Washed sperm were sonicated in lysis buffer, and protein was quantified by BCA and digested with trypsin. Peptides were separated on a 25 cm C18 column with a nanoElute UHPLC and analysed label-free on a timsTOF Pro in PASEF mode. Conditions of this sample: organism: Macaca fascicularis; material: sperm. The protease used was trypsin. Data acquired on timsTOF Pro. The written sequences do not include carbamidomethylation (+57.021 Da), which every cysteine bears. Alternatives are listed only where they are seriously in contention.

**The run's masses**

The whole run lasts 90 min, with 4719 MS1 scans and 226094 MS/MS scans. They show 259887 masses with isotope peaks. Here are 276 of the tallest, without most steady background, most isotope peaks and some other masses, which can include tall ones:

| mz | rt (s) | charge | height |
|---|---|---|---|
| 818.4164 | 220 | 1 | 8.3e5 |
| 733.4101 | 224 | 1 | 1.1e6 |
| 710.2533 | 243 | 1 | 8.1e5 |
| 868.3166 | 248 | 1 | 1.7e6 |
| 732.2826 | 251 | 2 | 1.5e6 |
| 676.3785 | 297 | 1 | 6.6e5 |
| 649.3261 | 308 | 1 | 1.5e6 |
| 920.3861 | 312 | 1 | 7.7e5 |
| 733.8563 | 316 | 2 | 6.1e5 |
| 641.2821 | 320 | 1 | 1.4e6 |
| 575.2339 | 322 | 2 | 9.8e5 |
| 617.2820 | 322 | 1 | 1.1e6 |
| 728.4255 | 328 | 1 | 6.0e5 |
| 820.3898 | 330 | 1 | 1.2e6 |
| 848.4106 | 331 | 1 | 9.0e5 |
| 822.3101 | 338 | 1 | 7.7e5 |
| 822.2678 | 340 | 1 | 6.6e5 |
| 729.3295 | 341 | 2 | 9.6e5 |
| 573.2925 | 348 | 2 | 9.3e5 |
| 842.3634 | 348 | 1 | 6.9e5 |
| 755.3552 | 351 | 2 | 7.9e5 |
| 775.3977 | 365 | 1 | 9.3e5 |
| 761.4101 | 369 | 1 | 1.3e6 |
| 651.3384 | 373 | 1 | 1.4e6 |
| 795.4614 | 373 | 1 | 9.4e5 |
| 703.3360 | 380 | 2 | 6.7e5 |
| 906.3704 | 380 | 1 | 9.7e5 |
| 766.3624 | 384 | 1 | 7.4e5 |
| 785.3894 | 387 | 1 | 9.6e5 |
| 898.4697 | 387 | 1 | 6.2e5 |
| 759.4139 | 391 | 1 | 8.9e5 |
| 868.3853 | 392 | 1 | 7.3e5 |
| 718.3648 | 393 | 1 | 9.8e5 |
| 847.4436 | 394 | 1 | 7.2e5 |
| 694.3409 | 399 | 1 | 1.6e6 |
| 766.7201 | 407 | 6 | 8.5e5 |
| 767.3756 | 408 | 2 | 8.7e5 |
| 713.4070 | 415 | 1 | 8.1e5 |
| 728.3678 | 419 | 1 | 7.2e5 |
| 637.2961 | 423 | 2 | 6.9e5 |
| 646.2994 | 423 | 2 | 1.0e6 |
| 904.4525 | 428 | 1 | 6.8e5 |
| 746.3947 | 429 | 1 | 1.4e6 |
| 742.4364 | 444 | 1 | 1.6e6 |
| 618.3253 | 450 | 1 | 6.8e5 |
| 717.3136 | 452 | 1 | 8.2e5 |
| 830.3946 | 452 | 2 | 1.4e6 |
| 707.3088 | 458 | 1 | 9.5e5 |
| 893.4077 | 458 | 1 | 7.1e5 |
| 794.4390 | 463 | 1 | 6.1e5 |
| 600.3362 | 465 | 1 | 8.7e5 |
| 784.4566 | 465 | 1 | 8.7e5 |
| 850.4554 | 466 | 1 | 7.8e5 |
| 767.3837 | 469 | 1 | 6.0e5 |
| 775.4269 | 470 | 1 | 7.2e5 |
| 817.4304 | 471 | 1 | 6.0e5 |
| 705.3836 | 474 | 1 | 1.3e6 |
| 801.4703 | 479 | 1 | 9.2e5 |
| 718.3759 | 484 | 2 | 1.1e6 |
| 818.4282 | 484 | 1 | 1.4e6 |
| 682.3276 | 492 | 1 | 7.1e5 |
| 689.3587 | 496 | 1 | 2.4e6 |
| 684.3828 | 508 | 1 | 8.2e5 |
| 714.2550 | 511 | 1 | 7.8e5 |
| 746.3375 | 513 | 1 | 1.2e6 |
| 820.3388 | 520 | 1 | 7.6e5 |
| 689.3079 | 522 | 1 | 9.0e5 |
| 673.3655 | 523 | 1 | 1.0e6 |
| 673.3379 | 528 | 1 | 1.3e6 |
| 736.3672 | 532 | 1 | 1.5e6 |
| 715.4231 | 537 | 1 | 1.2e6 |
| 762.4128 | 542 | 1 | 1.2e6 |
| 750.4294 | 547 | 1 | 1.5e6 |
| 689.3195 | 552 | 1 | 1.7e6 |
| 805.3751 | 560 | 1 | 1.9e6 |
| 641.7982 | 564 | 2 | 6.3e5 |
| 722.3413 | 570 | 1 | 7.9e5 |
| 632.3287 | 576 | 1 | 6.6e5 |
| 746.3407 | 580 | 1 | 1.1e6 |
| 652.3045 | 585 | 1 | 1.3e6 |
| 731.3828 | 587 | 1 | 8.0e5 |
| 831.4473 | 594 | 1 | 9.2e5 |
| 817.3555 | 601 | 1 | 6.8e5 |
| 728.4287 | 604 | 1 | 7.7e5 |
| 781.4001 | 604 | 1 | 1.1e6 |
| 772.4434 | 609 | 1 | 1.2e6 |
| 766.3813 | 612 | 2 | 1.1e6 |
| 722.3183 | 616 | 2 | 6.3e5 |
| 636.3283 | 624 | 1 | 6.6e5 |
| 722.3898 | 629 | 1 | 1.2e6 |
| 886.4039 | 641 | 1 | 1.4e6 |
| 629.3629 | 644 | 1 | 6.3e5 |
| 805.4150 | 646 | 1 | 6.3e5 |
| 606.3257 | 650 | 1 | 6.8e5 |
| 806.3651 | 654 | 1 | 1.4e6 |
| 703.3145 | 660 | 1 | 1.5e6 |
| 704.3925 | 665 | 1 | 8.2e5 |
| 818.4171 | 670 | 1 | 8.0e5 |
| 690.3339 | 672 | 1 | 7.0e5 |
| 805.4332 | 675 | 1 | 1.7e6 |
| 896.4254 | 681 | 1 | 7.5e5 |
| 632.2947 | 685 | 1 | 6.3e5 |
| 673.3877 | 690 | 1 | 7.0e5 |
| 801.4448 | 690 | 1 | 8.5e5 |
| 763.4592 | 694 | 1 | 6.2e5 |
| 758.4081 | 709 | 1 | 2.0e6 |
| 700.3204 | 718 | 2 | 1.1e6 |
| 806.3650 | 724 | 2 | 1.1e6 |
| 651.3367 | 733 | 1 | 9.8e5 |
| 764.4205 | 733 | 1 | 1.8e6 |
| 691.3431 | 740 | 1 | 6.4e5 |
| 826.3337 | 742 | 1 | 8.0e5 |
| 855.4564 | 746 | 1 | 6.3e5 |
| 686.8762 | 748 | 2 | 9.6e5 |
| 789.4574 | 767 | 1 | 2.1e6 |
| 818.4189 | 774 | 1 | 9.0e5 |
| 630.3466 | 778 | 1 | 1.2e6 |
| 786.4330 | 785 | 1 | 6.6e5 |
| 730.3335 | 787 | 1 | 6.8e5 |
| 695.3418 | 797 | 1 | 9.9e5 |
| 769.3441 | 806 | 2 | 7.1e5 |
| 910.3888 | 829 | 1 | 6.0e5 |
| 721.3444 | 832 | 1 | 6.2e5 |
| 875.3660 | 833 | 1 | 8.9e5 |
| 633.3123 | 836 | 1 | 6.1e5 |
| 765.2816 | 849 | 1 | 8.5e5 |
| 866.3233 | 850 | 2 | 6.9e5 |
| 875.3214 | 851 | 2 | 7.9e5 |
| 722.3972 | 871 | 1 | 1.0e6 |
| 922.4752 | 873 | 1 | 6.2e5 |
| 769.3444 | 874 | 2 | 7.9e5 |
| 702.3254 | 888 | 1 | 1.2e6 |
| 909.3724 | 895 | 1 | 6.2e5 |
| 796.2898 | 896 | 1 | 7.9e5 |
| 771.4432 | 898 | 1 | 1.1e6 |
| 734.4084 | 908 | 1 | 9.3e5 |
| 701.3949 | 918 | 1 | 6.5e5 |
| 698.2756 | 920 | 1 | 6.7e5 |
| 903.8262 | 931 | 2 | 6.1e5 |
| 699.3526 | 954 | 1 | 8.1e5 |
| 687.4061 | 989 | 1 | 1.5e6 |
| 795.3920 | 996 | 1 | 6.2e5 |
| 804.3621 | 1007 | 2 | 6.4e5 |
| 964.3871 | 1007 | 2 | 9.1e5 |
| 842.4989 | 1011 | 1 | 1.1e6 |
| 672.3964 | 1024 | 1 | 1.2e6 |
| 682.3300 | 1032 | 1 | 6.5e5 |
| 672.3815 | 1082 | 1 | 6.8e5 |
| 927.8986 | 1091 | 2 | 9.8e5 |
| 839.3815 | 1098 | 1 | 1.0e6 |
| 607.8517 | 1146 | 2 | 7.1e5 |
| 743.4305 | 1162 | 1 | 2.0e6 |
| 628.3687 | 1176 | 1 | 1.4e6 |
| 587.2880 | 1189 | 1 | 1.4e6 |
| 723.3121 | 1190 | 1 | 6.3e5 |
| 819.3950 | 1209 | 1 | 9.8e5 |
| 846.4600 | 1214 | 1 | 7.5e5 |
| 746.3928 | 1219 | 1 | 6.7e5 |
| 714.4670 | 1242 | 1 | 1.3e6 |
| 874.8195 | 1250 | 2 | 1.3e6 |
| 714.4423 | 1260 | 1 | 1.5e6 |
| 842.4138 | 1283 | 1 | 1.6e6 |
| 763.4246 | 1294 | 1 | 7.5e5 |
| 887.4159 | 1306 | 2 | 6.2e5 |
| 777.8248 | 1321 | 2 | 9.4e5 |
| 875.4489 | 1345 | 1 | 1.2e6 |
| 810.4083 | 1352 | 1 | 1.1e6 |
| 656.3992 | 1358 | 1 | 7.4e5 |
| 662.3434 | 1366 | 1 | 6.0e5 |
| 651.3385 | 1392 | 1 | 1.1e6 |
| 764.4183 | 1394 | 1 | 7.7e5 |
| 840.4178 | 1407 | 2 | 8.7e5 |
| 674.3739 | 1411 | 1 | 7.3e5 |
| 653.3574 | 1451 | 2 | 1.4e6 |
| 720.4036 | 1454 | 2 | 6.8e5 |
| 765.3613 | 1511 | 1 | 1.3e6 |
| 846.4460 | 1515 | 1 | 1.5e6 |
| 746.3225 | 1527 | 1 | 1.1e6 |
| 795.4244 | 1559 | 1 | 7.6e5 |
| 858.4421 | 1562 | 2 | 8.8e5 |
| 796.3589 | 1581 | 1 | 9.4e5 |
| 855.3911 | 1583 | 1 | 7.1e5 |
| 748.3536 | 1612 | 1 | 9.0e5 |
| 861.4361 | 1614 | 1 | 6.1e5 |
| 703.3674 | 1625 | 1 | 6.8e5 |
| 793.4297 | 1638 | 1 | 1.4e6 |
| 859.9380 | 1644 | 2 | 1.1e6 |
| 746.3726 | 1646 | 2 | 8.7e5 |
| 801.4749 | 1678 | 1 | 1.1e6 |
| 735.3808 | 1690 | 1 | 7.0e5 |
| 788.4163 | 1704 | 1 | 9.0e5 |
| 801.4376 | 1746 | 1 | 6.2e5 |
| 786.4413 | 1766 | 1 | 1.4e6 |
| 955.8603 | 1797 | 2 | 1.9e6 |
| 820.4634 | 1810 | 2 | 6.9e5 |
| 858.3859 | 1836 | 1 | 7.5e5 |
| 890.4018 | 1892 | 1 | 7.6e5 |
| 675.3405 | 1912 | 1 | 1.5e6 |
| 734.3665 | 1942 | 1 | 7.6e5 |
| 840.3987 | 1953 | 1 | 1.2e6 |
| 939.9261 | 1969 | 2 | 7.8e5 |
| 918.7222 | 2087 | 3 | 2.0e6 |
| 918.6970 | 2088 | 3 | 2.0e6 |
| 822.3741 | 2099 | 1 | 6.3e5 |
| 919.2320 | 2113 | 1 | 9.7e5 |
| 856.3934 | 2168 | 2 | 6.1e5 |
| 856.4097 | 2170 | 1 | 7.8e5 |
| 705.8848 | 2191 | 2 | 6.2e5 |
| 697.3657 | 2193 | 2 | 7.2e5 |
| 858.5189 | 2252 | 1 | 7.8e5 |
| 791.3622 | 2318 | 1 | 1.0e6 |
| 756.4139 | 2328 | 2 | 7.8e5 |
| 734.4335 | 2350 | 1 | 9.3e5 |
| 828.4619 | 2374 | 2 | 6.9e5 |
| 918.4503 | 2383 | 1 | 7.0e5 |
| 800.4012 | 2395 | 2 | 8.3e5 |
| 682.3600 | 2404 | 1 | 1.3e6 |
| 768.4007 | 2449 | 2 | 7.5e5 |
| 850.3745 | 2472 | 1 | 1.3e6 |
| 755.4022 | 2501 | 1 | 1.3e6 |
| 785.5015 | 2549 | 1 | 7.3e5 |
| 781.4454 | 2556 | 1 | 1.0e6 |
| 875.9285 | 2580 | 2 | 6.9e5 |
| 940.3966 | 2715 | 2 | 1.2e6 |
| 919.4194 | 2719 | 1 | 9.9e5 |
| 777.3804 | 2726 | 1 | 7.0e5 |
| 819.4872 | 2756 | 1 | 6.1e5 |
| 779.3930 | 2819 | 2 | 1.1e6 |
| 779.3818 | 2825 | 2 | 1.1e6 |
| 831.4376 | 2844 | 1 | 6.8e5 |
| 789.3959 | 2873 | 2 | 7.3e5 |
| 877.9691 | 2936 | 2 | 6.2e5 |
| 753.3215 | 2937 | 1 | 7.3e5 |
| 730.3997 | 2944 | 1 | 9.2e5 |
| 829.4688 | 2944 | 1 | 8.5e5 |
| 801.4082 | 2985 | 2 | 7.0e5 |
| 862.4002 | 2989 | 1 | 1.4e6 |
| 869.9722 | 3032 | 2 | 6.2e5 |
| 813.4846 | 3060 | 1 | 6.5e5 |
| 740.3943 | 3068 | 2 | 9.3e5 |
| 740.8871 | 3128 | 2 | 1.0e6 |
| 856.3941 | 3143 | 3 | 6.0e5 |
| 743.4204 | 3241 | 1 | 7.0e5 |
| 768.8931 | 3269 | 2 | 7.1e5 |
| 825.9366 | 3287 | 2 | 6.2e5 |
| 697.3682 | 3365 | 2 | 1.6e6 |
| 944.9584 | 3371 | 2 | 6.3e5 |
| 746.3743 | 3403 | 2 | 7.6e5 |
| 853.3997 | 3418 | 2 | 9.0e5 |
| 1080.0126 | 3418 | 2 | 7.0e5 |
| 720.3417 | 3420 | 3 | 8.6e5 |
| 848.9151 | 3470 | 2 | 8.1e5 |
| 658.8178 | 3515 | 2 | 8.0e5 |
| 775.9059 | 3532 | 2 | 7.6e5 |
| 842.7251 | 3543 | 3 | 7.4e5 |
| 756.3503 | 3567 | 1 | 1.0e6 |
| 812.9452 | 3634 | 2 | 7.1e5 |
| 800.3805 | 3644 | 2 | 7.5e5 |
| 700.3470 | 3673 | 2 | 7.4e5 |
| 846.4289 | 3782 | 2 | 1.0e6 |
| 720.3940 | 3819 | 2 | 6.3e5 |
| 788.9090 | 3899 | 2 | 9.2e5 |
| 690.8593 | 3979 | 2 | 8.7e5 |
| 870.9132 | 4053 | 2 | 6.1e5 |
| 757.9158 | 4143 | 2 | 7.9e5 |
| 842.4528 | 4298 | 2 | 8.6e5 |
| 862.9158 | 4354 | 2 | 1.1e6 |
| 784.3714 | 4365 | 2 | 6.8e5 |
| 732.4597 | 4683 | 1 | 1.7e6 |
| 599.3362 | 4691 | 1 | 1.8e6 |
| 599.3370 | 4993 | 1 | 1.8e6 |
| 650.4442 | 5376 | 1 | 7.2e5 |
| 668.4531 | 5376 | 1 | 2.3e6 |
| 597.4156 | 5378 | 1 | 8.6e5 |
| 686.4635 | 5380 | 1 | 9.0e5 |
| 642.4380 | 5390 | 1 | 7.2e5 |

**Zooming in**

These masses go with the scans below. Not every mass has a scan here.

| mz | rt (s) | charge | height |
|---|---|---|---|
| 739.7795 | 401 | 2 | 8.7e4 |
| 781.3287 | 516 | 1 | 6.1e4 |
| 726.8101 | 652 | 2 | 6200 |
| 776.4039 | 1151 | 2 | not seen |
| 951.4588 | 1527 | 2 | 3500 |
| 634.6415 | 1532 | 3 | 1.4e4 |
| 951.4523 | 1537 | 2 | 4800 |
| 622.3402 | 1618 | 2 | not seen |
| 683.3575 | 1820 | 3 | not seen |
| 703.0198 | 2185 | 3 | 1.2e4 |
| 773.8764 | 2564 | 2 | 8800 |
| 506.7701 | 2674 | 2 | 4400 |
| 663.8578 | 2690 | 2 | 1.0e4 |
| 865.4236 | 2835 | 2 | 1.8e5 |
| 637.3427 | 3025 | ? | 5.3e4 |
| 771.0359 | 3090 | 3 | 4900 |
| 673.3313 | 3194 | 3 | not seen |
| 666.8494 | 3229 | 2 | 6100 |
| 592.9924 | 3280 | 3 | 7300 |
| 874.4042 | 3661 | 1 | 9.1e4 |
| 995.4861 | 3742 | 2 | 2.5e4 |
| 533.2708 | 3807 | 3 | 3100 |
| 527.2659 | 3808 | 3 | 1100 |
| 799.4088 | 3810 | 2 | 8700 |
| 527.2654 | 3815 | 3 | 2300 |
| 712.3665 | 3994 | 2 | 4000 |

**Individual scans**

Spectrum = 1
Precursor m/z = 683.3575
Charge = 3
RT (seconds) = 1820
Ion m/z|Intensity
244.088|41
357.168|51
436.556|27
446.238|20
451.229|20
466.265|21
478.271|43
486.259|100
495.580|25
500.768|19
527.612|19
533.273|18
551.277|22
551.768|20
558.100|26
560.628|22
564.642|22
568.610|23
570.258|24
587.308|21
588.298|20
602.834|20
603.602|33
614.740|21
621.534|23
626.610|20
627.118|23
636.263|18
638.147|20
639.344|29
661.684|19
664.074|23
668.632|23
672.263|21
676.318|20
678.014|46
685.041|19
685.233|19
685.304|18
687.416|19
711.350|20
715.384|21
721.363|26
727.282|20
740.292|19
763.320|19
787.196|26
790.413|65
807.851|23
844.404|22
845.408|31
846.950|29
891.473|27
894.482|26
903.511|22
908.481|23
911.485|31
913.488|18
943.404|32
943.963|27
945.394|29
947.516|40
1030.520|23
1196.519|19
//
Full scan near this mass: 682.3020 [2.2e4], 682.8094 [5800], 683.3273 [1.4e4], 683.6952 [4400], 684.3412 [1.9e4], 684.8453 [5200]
Labelled peaks:
ion	m/z
y4	486.259
y5 +T	587.308
y6 +Q	715.384
y7 +E	844.404
y9 2+ +KE	551.277
b2 +DQ	244.088
b3 +L	357.168
b6 +IHN	721.363
b8 +LL	947.516
b10 2+ +KE	602.834
b15 2+	894.482
First choice: DQLIHNLLKEEQTPQNK
How sure: 0.90

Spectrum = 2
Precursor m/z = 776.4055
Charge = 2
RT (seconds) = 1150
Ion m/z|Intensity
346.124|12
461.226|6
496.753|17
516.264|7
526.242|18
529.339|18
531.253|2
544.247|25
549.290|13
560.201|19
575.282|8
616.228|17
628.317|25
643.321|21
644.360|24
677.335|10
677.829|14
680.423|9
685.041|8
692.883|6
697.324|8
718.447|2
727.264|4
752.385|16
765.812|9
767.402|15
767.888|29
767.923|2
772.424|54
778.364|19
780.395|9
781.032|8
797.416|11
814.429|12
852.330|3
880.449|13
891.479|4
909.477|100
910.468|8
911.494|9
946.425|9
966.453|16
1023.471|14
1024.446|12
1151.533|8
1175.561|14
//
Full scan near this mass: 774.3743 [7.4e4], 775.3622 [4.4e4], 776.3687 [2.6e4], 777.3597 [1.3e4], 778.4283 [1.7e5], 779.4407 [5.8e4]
Labelled peaks:
ion	m/z
y4	529.339
y5 +N[Deamidated]	644.360
y6 +Q	772.424
y7 +H	909.477
y11 2+	677.335
b5	544.247
b6 +V	643.321
b7 +H	780.395
b9 +QN[Deamidated]	1023.471
b10 +Q	1151.533
b5-H2O	526.242
a5	516.264
a7	752.385
precursor-H2O 2+	767.402
precursor-NH3 2+	767.888
TDE internal	346.124
First choice: VVTDEVHQN[Deamidated]QILR
How sure: 0.98

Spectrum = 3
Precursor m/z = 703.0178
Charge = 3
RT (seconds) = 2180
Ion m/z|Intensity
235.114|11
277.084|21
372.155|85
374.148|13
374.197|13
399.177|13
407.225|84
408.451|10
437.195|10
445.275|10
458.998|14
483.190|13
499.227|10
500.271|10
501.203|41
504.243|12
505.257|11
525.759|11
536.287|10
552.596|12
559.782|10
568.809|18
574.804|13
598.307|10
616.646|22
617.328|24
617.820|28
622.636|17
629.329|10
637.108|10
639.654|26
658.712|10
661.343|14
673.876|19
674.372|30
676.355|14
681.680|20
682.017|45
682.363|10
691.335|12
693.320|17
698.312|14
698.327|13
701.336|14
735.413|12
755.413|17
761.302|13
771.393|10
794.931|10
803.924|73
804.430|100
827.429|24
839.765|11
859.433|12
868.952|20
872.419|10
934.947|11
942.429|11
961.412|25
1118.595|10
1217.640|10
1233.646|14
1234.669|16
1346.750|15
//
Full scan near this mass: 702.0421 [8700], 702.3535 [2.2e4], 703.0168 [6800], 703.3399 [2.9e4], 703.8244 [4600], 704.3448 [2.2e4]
Labelled peaks:
ion	m/z
y3 +PYK	407.225
y8 2+	500.271
y9 2+ +H	568.809
y10 +P	1233.646
y10 2+	617.328
y11 +I	1346.750
y11 2+	673.876
y12 2+ +Y	755.413
y13 2+ +P	803.924
b3 +[Glu->pyro-Glu]-ELM[Oxidation]	372.155
b4 +E	501.203
b6 +PY	761.302
y9-H2O	1118.595
y13-H2O 2+	794.931
y14-H2O 2+	859.433
b4-CH4SO	437.195
b4-H2O	483.190
precursor-CH4SO 3+	681.680
PHYT internal	499.227
y11 2+ 13C	674.372
precursor-CH4SO 3+ 13C	682.017
y13 2+ 13C	804.430
First choice: [Glu->pyro-Glu]-ELM[Oxidation]EPYIPHYTSLKPYK
How sure: 0.70

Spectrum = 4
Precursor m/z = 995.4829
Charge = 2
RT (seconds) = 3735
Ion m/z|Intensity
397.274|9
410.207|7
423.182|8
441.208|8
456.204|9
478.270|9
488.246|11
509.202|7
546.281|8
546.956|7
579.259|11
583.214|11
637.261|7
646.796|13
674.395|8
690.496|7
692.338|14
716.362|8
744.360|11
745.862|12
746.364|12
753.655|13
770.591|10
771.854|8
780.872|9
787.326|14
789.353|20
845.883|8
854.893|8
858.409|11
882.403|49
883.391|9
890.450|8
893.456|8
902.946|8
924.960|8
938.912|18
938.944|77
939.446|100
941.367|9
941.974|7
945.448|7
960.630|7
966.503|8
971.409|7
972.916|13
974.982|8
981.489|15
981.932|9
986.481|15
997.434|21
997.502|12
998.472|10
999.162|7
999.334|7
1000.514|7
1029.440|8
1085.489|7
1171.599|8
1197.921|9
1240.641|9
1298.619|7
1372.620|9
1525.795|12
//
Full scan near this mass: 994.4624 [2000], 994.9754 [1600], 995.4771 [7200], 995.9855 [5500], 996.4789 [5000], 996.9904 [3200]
Labelled peaks:
ion	m/z
y5	674.395
precursor-NH3 2+	986.481
First choice: PNTMYEFSVM[Oxidation]VTKNRR isolated at M+1
How sure: 0.30
Other contenders: MTEHSKVITVDGNICTGK (confidence 0.15)
The fragments do not clearly separate these candidates.

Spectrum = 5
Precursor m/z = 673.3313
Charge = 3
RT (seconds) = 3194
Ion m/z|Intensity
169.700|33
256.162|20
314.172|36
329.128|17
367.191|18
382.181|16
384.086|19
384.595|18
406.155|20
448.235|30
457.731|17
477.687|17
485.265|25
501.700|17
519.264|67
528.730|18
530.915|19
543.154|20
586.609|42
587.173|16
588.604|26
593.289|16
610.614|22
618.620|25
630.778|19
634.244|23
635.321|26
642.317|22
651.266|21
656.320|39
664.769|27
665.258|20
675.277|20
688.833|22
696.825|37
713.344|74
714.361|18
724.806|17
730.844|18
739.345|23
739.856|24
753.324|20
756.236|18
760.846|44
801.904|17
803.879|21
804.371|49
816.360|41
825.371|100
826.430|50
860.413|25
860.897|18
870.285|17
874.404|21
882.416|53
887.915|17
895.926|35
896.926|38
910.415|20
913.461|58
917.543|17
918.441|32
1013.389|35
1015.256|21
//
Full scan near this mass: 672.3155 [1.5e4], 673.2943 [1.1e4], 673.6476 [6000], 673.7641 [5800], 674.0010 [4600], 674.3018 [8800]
Labelled peaks:
ion	m/z
y3 +CIR	448.235
y4 +A	519.264
y5 +H	656.320
y6 +G	713.344
y7 +L	826.430
y8 +S	913.461
y12 2+	760.846
y13 2+ +E	825.371
b3 +ALA	256.162
y13-H2O 2+	816.360
EEF internal	406.155
First choice: ALAIEEFCK[Carbamyl]SLGHACIR
How sure: 0.75
Other contenders: [Carbamyl]-ALAIEEFCKSLGHACIR (confidence 0.10)
Positional isomers that this scan does not fully resolve.

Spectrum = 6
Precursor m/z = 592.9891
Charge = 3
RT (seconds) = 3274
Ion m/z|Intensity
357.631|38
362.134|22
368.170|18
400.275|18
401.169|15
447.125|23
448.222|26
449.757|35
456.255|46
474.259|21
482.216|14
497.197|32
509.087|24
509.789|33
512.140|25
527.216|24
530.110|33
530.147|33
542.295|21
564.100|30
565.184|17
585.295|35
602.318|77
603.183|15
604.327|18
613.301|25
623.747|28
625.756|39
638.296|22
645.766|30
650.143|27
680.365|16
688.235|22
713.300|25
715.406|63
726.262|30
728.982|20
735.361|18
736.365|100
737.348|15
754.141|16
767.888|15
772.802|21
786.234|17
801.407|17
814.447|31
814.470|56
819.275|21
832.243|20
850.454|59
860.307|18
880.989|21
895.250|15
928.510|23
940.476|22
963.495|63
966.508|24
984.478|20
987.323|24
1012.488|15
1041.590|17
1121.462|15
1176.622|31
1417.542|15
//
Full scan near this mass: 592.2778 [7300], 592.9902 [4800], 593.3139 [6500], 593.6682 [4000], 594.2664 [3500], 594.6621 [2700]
Labelled peaks:
ion	m/z
y4	474.259
y5 +Q	602.318
y6 +I	715.406
y7 +V	814.470
y8 +N	928.510
y9 +L	1041.590
b7	736.365
b9 +LN	963.495
y4-H2O	456.255
y5-NH3	585.295
First choice: RPPGDNVLNVIQEIGR
How sure: 0.90

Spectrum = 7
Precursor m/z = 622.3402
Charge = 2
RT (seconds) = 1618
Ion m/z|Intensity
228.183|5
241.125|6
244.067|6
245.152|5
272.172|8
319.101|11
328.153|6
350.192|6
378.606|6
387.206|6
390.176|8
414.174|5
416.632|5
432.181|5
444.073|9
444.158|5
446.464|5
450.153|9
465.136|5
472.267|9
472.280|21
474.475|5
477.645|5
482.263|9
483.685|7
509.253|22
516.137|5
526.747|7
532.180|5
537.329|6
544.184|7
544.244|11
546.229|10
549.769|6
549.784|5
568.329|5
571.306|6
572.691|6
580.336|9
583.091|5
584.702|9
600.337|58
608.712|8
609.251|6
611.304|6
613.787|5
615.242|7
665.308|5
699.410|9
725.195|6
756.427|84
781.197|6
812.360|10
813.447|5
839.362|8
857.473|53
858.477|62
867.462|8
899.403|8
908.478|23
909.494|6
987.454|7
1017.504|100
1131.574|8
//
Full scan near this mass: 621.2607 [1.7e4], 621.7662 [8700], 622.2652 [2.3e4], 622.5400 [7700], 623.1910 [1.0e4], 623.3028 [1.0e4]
Labelled peaks:
ion	m/z
y2 +PR	272.172
y4 +SL	472.280
y5 +Q	600.337
y6 +V	699.410
y7 +G	756.427
y8 +T	857.473
y9 +C	1017.504
y9 2+	509.253
b3 +LIC	387.206
CTG internal	319.101
First choice: LICTGVQSLPR
How sure: 0.99

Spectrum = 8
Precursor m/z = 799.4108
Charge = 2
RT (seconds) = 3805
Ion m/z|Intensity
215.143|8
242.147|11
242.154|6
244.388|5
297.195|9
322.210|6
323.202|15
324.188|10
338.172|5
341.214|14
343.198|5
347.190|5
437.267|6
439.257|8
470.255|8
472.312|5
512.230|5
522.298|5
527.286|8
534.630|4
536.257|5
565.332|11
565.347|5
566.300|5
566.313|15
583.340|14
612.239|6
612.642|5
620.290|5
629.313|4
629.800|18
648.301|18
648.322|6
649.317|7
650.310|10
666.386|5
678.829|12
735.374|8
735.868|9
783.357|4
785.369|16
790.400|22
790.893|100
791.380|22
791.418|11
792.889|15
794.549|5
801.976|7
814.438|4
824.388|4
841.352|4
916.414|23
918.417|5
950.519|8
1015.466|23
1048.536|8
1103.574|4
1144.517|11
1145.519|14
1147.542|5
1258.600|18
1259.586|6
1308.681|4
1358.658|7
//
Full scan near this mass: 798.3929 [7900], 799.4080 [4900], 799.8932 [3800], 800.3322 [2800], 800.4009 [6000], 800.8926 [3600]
Labelled peaks:
ion	m/z
y5	648.322
y6 +H	785.369
y7 +M	916.414
y8 +V	1015.466
y9 +E	1144.517
y10 2+ +L	629.313
y11 2+ +V	678.829
y12 2+ +L	735.374
b2 +QL	242.147
b3 +V	341.214
b5 +LE	583.340
b8 +VMH	950.519
b11 +NLM	1308.681
y10-H2O 2+	620.290
b3-H2O	323.202
b3-NH3	324.188
b4-NH3	437.267
b5-H2O	565.332
b5-NH3	566.313
precursor-H2O 2+	790.400
precursor-NH3 2+	790.893
y9 13C	1145.519
First choice: QLVLEVMHNLMDR
How sure: 0.99

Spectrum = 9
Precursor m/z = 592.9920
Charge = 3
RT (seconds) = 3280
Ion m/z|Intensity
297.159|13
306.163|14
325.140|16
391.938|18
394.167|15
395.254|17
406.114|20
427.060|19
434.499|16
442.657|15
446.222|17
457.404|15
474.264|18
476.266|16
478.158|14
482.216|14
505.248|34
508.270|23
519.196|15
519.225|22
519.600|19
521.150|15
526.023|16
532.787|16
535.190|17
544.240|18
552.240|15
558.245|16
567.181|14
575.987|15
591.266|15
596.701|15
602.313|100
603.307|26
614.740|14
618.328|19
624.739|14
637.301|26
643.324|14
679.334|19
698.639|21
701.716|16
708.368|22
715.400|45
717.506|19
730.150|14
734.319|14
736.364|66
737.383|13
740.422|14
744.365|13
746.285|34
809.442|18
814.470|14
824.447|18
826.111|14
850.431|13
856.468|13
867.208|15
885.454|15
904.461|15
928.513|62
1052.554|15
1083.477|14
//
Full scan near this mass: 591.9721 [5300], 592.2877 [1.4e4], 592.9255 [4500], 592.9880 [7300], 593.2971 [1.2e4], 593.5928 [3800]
Same precursor as scan 6 and at about the same time. Recurring here: scan 6's b7, y4, y5, y6, y7 and y8.
Labelled peaks:
ion	m/z
y4	474.264
y5 +Q	602.313
y6 +I	715.400
y7 +V	814.470
y8 +N	928.513
b6	637.301
b7 +V	736.364
b5-H2O	505.248
b13-NH3 2+	708.368
First choice: RPPGDNVLNVIQEIGR
How sure: 0.90

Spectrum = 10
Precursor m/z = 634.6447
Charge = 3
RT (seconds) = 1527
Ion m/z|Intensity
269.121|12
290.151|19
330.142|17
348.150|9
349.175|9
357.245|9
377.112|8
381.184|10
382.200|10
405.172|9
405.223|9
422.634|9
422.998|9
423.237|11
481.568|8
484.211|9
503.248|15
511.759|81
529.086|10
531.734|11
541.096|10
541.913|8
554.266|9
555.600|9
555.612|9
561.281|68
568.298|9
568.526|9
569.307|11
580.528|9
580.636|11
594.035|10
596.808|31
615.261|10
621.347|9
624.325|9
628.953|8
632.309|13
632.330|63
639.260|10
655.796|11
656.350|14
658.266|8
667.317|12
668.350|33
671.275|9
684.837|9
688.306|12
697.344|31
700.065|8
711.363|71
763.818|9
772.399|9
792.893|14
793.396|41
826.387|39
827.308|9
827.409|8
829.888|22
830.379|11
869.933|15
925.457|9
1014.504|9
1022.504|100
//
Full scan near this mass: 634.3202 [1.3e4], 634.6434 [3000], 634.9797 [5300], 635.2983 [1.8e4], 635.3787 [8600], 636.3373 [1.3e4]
Labelled peaks:
ion	m/z
y3 +TFR	423.237
y5 +HH	697.344
y5 2+	349.175
y6 +E	826.387
y7 +V	925.457
y8 +P	1022.504
y8 2+	511.759
y9 2+ +L	568.298
y10 2+ +G	596.808
y11 2+ +A	632.330
y13 2+ +SA	711.363
y14 2+ +Y	792.893
y15 3+ +P	561.281
y16 2+ +G	869.933
y3-H2O	405.223
y8-NH3 2+	503.248
a3	290.151
PYS-H2O internal	330.142
PYS internal	348.150
GPYS internal	405.172
First choice: YGPYSAAGLPVEHHTFR
How sure: 0.99

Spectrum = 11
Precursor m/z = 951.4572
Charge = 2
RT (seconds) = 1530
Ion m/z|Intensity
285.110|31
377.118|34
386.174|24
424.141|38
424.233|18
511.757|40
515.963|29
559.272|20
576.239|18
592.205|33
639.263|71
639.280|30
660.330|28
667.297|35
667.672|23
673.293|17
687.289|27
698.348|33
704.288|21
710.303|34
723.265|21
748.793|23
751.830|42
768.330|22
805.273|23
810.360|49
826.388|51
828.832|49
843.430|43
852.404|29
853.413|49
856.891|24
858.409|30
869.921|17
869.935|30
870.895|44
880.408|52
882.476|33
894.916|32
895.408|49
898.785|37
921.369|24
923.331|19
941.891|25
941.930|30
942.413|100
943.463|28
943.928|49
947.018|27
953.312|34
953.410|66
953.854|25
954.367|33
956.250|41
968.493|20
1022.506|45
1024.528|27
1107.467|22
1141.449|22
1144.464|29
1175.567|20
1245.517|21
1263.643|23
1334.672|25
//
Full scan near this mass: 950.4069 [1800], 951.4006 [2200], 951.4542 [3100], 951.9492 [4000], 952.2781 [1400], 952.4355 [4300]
Same neutral mass as scan 10, at another charge and at about the same time. Shared peaks include that scan's y6, y8, y8 2+ and y16 2+.
Labelled peaks:
ion	m/z
y6	826.388
y8 +PV	1022.506
y8 2+	511.757
y11 +AGL	1263.643
y12 +A	1334.672
y16 2+	869.935
b6	639.280
b7 +A	710.303
b9 +GL	880.408
y10-NH3	1175.567
First choice: YGPYSAAGLPVEHHTFR
How sure: 0.90

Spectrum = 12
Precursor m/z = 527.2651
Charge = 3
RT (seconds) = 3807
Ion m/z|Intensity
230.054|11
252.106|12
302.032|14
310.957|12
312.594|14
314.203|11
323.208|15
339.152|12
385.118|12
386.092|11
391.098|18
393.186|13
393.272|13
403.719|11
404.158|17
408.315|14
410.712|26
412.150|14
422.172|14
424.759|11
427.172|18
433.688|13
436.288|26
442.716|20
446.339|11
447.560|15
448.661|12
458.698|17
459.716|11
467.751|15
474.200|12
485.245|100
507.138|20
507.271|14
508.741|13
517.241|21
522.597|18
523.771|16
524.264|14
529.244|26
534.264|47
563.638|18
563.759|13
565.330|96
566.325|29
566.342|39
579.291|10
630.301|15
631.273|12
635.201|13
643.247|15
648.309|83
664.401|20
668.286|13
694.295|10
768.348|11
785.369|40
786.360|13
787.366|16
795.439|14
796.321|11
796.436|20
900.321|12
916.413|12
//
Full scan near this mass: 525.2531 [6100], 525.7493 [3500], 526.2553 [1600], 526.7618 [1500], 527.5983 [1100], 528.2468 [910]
Against scan 8, this peptide measures about 18.03 Da lighter. Recurring here: that scan's y5, y6 and y7.
Labelled peaks:
ion	m/z
y4	534.264
y5 +N	648.309
y6 +H	785.369
y6 2+	393.186
y7 +M	916.413
y9 2+ +E[Dehydrated]V	563.759
b5	565.330
b6 +V	664.401
b7 +M	795.439
b9 2+ +HN	523.771
y3-NH3	404.158
y4-NH3	517.241
y5-H2O	630.301
y5-NH3	631.273
y6-NH3	768.348
b3-H2O	323.208
b4-H2O	436.288
NLMD internal	474.200
First choice: QLVLE[Dehydrated]VMHNLMDR
How sure: 0.85

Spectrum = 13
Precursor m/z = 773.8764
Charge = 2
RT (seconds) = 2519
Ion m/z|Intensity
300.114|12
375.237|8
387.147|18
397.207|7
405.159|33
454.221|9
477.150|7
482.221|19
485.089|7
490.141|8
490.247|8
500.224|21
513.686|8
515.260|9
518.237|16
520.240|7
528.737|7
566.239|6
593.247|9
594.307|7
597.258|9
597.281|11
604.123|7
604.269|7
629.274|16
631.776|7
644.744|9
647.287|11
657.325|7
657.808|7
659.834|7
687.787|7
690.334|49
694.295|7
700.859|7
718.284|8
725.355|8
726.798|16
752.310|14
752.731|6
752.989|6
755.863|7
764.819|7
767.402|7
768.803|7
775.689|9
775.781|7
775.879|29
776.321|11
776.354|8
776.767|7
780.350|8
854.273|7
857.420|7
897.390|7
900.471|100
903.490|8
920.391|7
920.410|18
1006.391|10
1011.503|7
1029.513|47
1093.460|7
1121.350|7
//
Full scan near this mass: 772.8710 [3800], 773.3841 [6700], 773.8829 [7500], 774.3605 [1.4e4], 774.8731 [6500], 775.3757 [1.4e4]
Labelled peaks:
ion	m/z
y6	690.334
y8 +PL	900.471
y9 +E	1029.513
y9 2+	515.260
b4	405.159
b5 +I	518.237
b6 +E	647.287
b8 +PL	857.420
y9-H2O	1011.503
y13-NH3 2+	700.859
b3-H2O	300.114
b4-H2O	387.147
b5-H2O	500.224
b6-H2O	629.274
a5	490.247
First choice: ETSSIEPLPSDFPK
How sure: 0.90

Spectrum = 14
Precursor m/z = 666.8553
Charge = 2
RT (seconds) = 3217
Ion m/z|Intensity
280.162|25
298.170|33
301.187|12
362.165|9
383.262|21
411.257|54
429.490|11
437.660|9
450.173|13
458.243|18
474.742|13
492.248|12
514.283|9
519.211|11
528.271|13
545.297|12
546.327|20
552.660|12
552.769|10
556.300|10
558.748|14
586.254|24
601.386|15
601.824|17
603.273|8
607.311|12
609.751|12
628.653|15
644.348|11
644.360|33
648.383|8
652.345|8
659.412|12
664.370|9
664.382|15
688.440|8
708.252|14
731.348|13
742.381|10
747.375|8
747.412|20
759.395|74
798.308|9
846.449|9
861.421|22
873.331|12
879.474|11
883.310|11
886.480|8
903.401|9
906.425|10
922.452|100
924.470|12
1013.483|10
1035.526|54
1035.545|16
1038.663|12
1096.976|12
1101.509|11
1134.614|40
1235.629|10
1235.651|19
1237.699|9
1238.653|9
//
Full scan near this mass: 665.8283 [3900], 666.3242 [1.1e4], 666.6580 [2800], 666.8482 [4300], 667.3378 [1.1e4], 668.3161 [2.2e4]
Labelled peaks:
ion	m/z
y4	545.297
y5 +V	644.360
y6 +D	759.395
y7 +Y	922.452
y8 +L	1035.545
y9 +V	1134.614
y10 +T	1235.651
b3 +PTV	298.170
b4 +L	411.257
y4-NH3	528.271
y6-NH3	742.381
b3-H2O	280.162
b5-H2O	556.300
a4	383.262
First choice: PTVLYDVQELR
How sure: 0.99

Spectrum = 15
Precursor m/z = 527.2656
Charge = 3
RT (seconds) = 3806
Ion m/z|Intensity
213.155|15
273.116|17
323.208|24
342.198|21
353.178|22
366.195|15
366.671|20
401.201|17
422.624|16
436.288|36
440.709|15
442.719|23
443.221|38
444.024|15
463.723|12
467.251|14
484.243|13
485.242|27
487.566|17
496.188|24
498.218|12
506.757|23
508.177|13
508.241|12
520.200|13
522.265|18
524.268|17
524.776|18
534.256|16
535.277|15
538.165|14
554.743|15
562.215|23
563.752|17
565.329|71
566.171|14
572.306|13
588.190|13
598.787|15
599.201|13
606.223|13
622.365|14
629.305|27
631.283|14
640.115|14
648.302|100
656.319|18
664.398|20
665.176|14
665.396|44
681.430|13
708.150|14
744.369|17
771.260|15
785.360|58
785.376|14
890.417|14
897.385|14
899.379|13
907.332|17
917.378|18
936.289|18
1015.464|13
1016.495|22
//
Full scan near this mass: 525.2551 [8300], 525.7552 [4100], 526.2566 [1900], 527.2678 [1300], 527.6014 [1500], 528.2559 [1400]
Labelled peaks:
ion	m/z
y4	534.256
y5 +N	648.302
y6 +H	785.376
y8 +VM	1015.464
y8 2+	508.241
y9 2+ +E[Dehydrated]	563.752
b5	565.329
b6 +V	664.398
y2-NH3	273.116
y5-NH3	631.283
y7-NH3	899.379
y9-H2O 2+	554.743
b3-H2O	323.208
b4-H2O	436.288
First choice: QLVLE[Dehydrated]VMHNLMDR
How sure: 0.35

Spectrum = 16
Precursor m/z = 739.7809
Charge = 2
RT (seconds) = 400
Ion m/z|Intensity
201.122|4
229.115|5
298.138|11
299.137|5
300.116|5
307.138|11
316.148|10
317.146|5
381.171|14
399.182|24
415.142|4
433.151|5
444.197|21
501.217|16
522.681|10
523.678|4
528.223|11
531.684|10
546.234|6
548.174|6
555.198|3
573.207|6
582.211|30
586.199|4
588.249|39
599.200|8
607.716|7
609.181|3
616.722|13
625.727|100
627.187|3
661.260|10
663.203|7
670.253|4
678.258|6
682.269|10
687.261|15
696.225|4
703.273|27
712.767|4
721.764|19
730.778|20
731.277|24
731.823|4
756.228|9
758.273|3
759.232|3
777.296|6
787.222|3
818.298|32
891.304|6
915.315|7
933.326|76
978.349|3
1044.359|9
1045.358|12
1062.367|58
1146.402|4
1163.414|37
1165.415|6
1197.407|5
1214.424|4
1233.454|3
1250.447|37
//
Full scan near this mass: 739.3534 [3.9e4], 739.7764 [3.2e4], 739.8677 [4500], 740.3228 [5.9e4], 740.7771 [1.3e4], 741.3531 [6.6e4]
Labelled peaks:
ion	m/z
y2 +CK	307.138
y3 +H	444.197
y4 +G	501.217
y5 +S	588.249
y6 +D	703.273
y7 +D	818.298
y8 +D	933.326
y9 +E	1062.367
y9 2+	531.684
y10 +T	1163.414
y10 2+	582.211
y11 +S	1250.447
y11 2+	625.727
y12 2+ +L	682.269
b2 +DL	229.115
b3 +S	316.148
b5 +TE	546.234
b6 +D	661.260
b8 +DD	891.304
b9 +S	978.349
y8-H2O	915.315
y9-H2O	1044.359
y9-H2O 2+	522.681
y10-H2O 2+	573.207
y11-H2O 2+	616.722
b3-H2O	298.138
b4-H2O	399.182
b5-H2O	528.223
b7-H2O	758.273
a2	201.122
precursor-H2O 2+	730.778
STED internal	433.151
precursor-H2O 2+ 13C	731.277
First choice: DLSTEDDDSGHCK
How sure: 0.99

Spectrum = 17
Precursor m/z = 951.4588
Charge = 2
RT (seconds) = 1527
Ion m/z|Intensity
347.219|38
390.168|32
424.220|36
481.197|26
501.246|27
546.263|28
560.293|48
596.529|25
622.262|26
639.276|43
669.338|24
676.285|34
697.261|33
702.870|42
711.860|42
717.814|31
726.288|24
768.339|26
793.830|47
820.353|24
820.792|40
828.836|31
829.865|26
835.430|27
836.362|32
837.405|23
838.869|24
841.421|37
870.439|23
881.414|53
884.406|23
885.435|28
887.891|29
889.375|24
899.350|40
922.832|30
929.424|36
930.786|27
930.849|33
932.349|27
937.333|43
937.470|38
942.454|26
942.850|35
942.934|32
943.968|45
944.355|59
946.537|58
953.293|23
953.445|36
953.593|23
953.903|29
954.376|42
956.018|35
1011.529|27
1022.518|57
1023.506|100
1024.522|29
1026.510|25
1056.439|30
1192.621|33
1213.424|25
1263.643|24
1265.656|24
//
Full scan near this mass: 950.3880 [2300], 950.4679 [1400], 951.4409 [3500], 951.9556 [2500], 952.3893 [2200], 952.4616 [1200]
Same precursor as scan 11 and at about the same time. The peaks in common include that scan's b6, y8 and y11.
Labelled peaks:
ion	m/z
y4	560.293
y8	1022.518
y10 +GL	1192.621
y11 +A	1263.643
y15 2+	841.421
b6	639.276
precursor-H2O 2+	942.454
First choice: YGPYSAAGLPVEHHTFR
How sure: 0.90

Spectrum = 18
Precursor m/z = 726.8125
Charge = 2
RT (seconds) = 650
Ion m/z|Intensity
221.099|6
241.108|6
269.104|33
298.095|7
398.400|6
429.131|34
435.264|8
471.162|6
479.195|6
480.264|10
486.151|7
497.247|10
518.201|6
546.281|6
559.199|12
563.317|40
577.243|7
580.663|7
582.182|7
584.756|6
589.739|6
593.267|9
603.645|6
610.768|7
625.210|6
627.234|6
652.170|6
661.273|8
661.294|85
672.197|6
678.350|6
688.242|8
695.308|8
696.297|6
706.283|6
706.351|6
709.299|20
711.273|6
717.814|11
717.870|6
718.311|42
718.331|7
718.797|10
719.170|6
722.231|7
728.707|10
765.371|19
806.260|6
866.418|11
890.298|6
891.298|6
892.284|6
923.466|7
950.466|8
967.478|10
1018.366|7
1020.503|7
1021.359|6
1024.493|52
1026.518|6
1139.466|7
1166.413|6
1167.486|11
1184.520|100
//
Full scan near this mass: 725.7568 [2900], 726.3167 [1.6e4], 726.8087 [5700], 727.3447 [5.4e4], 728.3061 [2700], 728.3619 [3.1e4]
Labelled peaks:
ion	m/z
y3 +FLR	435.264
y4 +Q	563.317
y5 +D	678.350
y6 +S	765.371
y7 +T	866.418
y8 +T	967.478
y9 +G	1024.493
y10 +C	1184.520
y11 2+ +H	661.294
b2 +MH	269.104
b3 +C	429.131
b4 +G	486.151
b6 +TT	688.242
b8 +SD	890.298
b9 +Q	1018.366
y8-NH3	950.466
y10-NH3	1167.486
a2	241.108
precursor-H2O 2+	717.814
precursor-NH3 2+	718.311
HC internal	298.095
b8 13C	891.298
First choice: MHCGTTSDQFLR
How sure: 0.99

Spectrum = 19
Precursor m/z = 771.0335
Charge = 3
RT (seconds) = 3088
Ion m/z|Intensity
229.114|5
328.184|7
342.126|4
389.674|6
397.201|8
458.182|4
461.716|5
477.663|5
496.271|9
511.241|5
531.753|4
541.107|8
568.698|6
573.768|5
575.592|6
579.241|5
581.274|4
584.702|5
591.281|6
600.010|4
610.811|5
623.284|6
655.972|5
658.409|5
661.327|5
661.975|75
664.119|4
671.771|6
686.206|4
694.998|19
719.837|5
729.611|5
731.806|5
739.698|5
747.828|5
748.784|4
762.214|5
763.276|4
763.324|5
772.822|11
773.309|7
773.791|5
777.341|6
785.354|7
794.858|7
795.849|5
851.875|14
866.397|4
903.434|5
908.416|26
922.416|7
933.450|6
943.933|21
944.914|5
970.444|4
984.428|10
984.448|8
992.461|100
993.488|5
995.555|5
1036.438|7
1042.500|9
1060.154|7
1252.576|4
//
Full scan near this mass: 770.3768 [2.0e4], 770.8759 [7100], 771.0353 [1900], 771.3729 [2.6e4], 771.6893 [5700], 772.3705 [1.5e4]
Labelled peaks:
ion	m/z
y7	922.416
y8 2+ +V	511.241
y10 2+ +SH	623.284
y14 2+	851.875
y15 2+ +L	908.416
y16 2+ +A	943.933
y17 2+ +P	992.461
y17 3+	661.975
y18 3+ +V	694.998
b2 +EV	229.114
b3 +V	328.184
b5 +PA	496.271
y13-H2O 2+	785.354
PALD internal	397.201
DDLN internal	458.182
First choice: EVVPALDDLNSHVTCSVYHR
How sure: 0.90

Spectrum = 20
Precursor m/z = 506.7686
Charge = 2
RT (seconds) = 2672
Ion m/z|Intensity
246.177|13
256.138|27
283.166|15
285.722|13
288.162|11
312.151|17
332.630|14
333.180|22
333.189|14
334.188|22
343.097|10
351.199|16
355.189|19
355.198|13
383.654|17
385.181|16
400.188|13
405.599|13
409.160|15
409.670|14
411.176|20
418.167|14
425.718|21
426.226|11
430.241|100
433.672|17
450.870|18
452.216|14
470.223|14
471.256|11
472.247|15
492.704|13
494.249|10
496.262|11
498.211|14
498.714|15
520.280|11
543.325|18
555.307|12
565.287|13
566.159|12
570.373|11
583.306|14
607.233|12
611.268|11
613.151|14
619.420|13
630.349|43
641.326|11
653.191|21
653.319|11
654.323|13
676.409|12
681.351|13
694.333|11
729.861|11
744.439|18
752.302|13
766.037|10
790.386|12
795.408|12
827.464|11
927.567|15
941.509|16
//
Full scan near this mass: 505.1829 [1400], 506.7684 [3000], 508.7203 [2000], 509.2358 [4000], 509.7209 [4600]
Labelled peaks:
ion	m/z
y2 +WK	333.189
y3 +P	430.241
y4 +L	543.325
y5 +S	630.349
y8 +D[Dehydrated]TL	941.509
y8 2+	471.256
b5	470.223
b6 +L	583.306
y7-NH3	827.464
b5-H2O	452.216
b6-H2O	565.287
a6	555.307
D[Dehydrated]TL internal	312.151
First choice: AD[Dehydrated]TLSLPWK
How sure: 0.45
Other contenders: ADT[Dehydrated]LSLPWK (confidence 0.40)
Positional isomers that this scan does not fully resolve.

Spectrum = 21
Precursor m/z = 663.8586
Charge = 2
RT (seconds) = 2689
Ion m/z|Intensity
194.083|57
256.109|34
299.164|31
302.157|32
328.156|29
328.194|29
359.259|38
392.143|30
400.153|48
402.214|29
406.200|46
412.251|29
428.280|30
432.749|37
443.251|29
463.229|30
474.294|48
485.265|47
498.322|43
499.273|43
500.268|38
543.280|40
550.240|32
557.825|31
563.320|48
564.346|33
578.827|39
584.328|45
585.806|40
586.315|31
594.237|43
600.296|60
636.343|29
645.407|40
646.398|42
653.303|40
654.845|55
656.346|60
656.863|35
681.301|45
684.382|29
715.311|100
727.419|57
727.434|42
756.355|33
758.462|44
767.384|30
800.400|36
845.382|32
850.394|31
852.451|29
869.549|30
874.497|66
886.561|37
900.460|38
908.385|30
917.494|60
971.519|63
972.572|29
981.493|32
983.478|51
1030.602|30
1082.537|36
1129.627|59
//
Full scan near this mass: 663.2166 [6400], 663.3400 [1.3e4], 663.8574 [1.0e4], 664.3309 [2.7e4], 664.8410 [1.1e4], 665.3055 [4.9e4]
Labelled peaks: no assignments
First choice: no reliable match

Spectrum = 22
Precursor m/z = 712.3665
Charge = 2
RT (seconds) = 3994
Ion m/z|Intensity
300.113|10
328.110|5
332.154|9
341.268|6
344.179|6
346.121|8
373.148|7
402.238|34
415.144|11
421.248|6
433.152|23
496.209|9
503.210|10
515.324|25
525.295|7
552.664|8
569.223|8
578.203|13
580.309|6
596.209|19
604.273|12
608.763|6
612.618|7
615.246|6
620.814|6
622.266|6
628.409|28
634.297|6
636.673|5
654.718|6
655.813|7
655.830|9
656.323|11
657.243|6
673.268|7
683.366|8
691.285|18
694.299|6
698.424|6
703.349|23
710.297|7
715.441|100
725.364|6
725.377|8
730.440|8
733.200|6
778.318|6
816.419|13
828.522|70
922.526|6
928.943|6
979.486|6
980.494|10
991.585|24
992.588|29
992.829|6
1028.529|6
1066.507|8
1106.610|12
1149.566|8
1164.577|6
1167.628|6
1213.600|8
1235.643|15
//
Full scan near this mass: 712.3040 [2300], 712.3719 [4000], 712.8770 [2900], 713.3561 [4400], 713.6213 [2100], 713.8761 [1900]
Labelled peaks:
ion	m/z
y4	604.273
y5 +V	703.349
y7 +YL	979.486
y9 +FS	1213.600
y10 2+ +P	655.830
First choice: IPFSYLVDQWR
How sure: 0.85

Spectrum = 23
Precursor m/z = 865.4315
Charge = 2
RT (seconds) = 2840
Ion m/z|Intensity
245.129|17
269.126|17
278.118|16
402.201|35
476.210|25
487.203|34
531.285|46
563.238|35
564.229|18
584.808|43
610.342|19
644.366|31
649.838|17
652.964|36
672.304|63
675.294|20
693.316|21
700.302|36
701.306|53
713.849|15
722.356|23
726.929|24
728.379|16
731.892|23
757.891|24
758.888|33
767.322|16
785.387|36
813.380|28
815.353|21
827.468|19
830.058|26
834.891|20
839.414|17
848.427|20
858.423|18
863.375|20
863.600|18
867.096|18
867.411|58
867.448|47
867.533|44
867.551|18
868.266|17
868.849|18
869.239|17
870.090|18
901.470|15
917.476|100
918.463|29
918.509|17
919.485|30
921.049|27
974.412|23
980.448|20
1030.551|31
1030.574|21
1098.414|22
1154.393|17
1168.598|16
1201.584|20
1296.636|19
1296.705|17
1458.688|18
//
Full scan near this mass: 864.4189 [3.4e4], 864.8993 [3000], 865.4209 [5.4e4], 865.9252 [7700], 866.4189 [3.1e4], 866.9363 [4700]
Labelled peaks:
ion	m/z
y4	531.285
y5 +L	644.366
y7 +CL	917.476
y8 +L	1030.574
y10 +EH	1296.636
y11 2+ +F	722.356
y12 2+ +A	757.891
b5	563.238
b6 +H	700.302
b7 +L	813.380
b8 2+ +C	487.203
y11-NH3 2+	713.849
b3-H2O	269.126
a6	672.304
a7	785.387
QAFE internal	476.210
First choice: SQAFEHLCLLQEVR
How sure: 0.65

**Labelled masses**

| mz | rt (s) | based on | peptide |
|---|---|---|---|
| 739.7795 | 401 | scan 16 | DLSTEDDDSGHCK |
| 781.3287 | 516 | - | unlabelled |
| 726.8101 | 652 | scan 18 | MHCGTTSDQFLR |
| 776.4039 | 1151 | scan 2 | VVTDEVHQN[Deamidated]QILR |
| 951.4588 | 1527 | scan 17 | YGPYSAAGLPVEHHTFR |
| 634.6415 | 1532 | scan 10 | YGPYSAAGLPVEHHTFR |
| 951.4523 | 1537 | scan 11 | YGPYSAAGLPVEHHTFR |
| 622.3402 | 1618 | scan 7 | LICTGVQSLPR |
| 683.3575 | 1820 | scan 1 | DQLIHNLLKEEQTPQNK |
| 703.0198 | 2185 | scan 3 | [Glu->pyro-Glu]-ELM[Oxidation]EPYIPHYTSLKPYK (uncertain) |
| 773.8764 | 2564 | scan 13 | ETSSIEPLPSDFPK |
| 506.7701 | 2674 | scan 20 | AD[Dehydrated]TLSLPWK (site uncertain) |
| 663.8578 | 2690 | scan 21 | unlabelled |
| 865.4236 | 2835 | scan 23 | SQAFEHLCLLQEVR (uncertain) |
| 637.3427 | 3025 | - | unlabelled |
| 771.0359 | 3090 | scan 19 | EVVPALDDLNSHVTCSVYHR |
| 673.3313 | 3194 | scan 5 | ALAIEEFCK[Carbamyl]SLGHACIR (site uncertain) |
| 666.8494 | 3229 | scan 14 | PTVLYDVQELR |
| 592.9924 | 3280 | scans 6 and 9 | RPPGDNVLNVIQEIGR |
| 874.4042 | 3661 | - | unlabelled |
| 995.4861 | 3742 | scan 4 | PNTMYEFSVM[Oxidation]VTKNRR isolated at M+1 (only a guess) |
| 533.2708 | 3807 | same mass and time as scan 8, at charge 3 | QLVLEVMHNLMDR |
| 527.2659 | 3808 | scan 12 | QLVLE[Dehydrated]VMHNLMDR |
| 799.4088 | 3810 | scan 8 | QLVLEVMHNLMDR |
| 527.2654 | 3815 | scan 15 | QLVLE[Dehydrated]VMHNLMDR (only a guess) |
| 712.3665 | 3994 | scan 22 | IPFSYLVDQWR |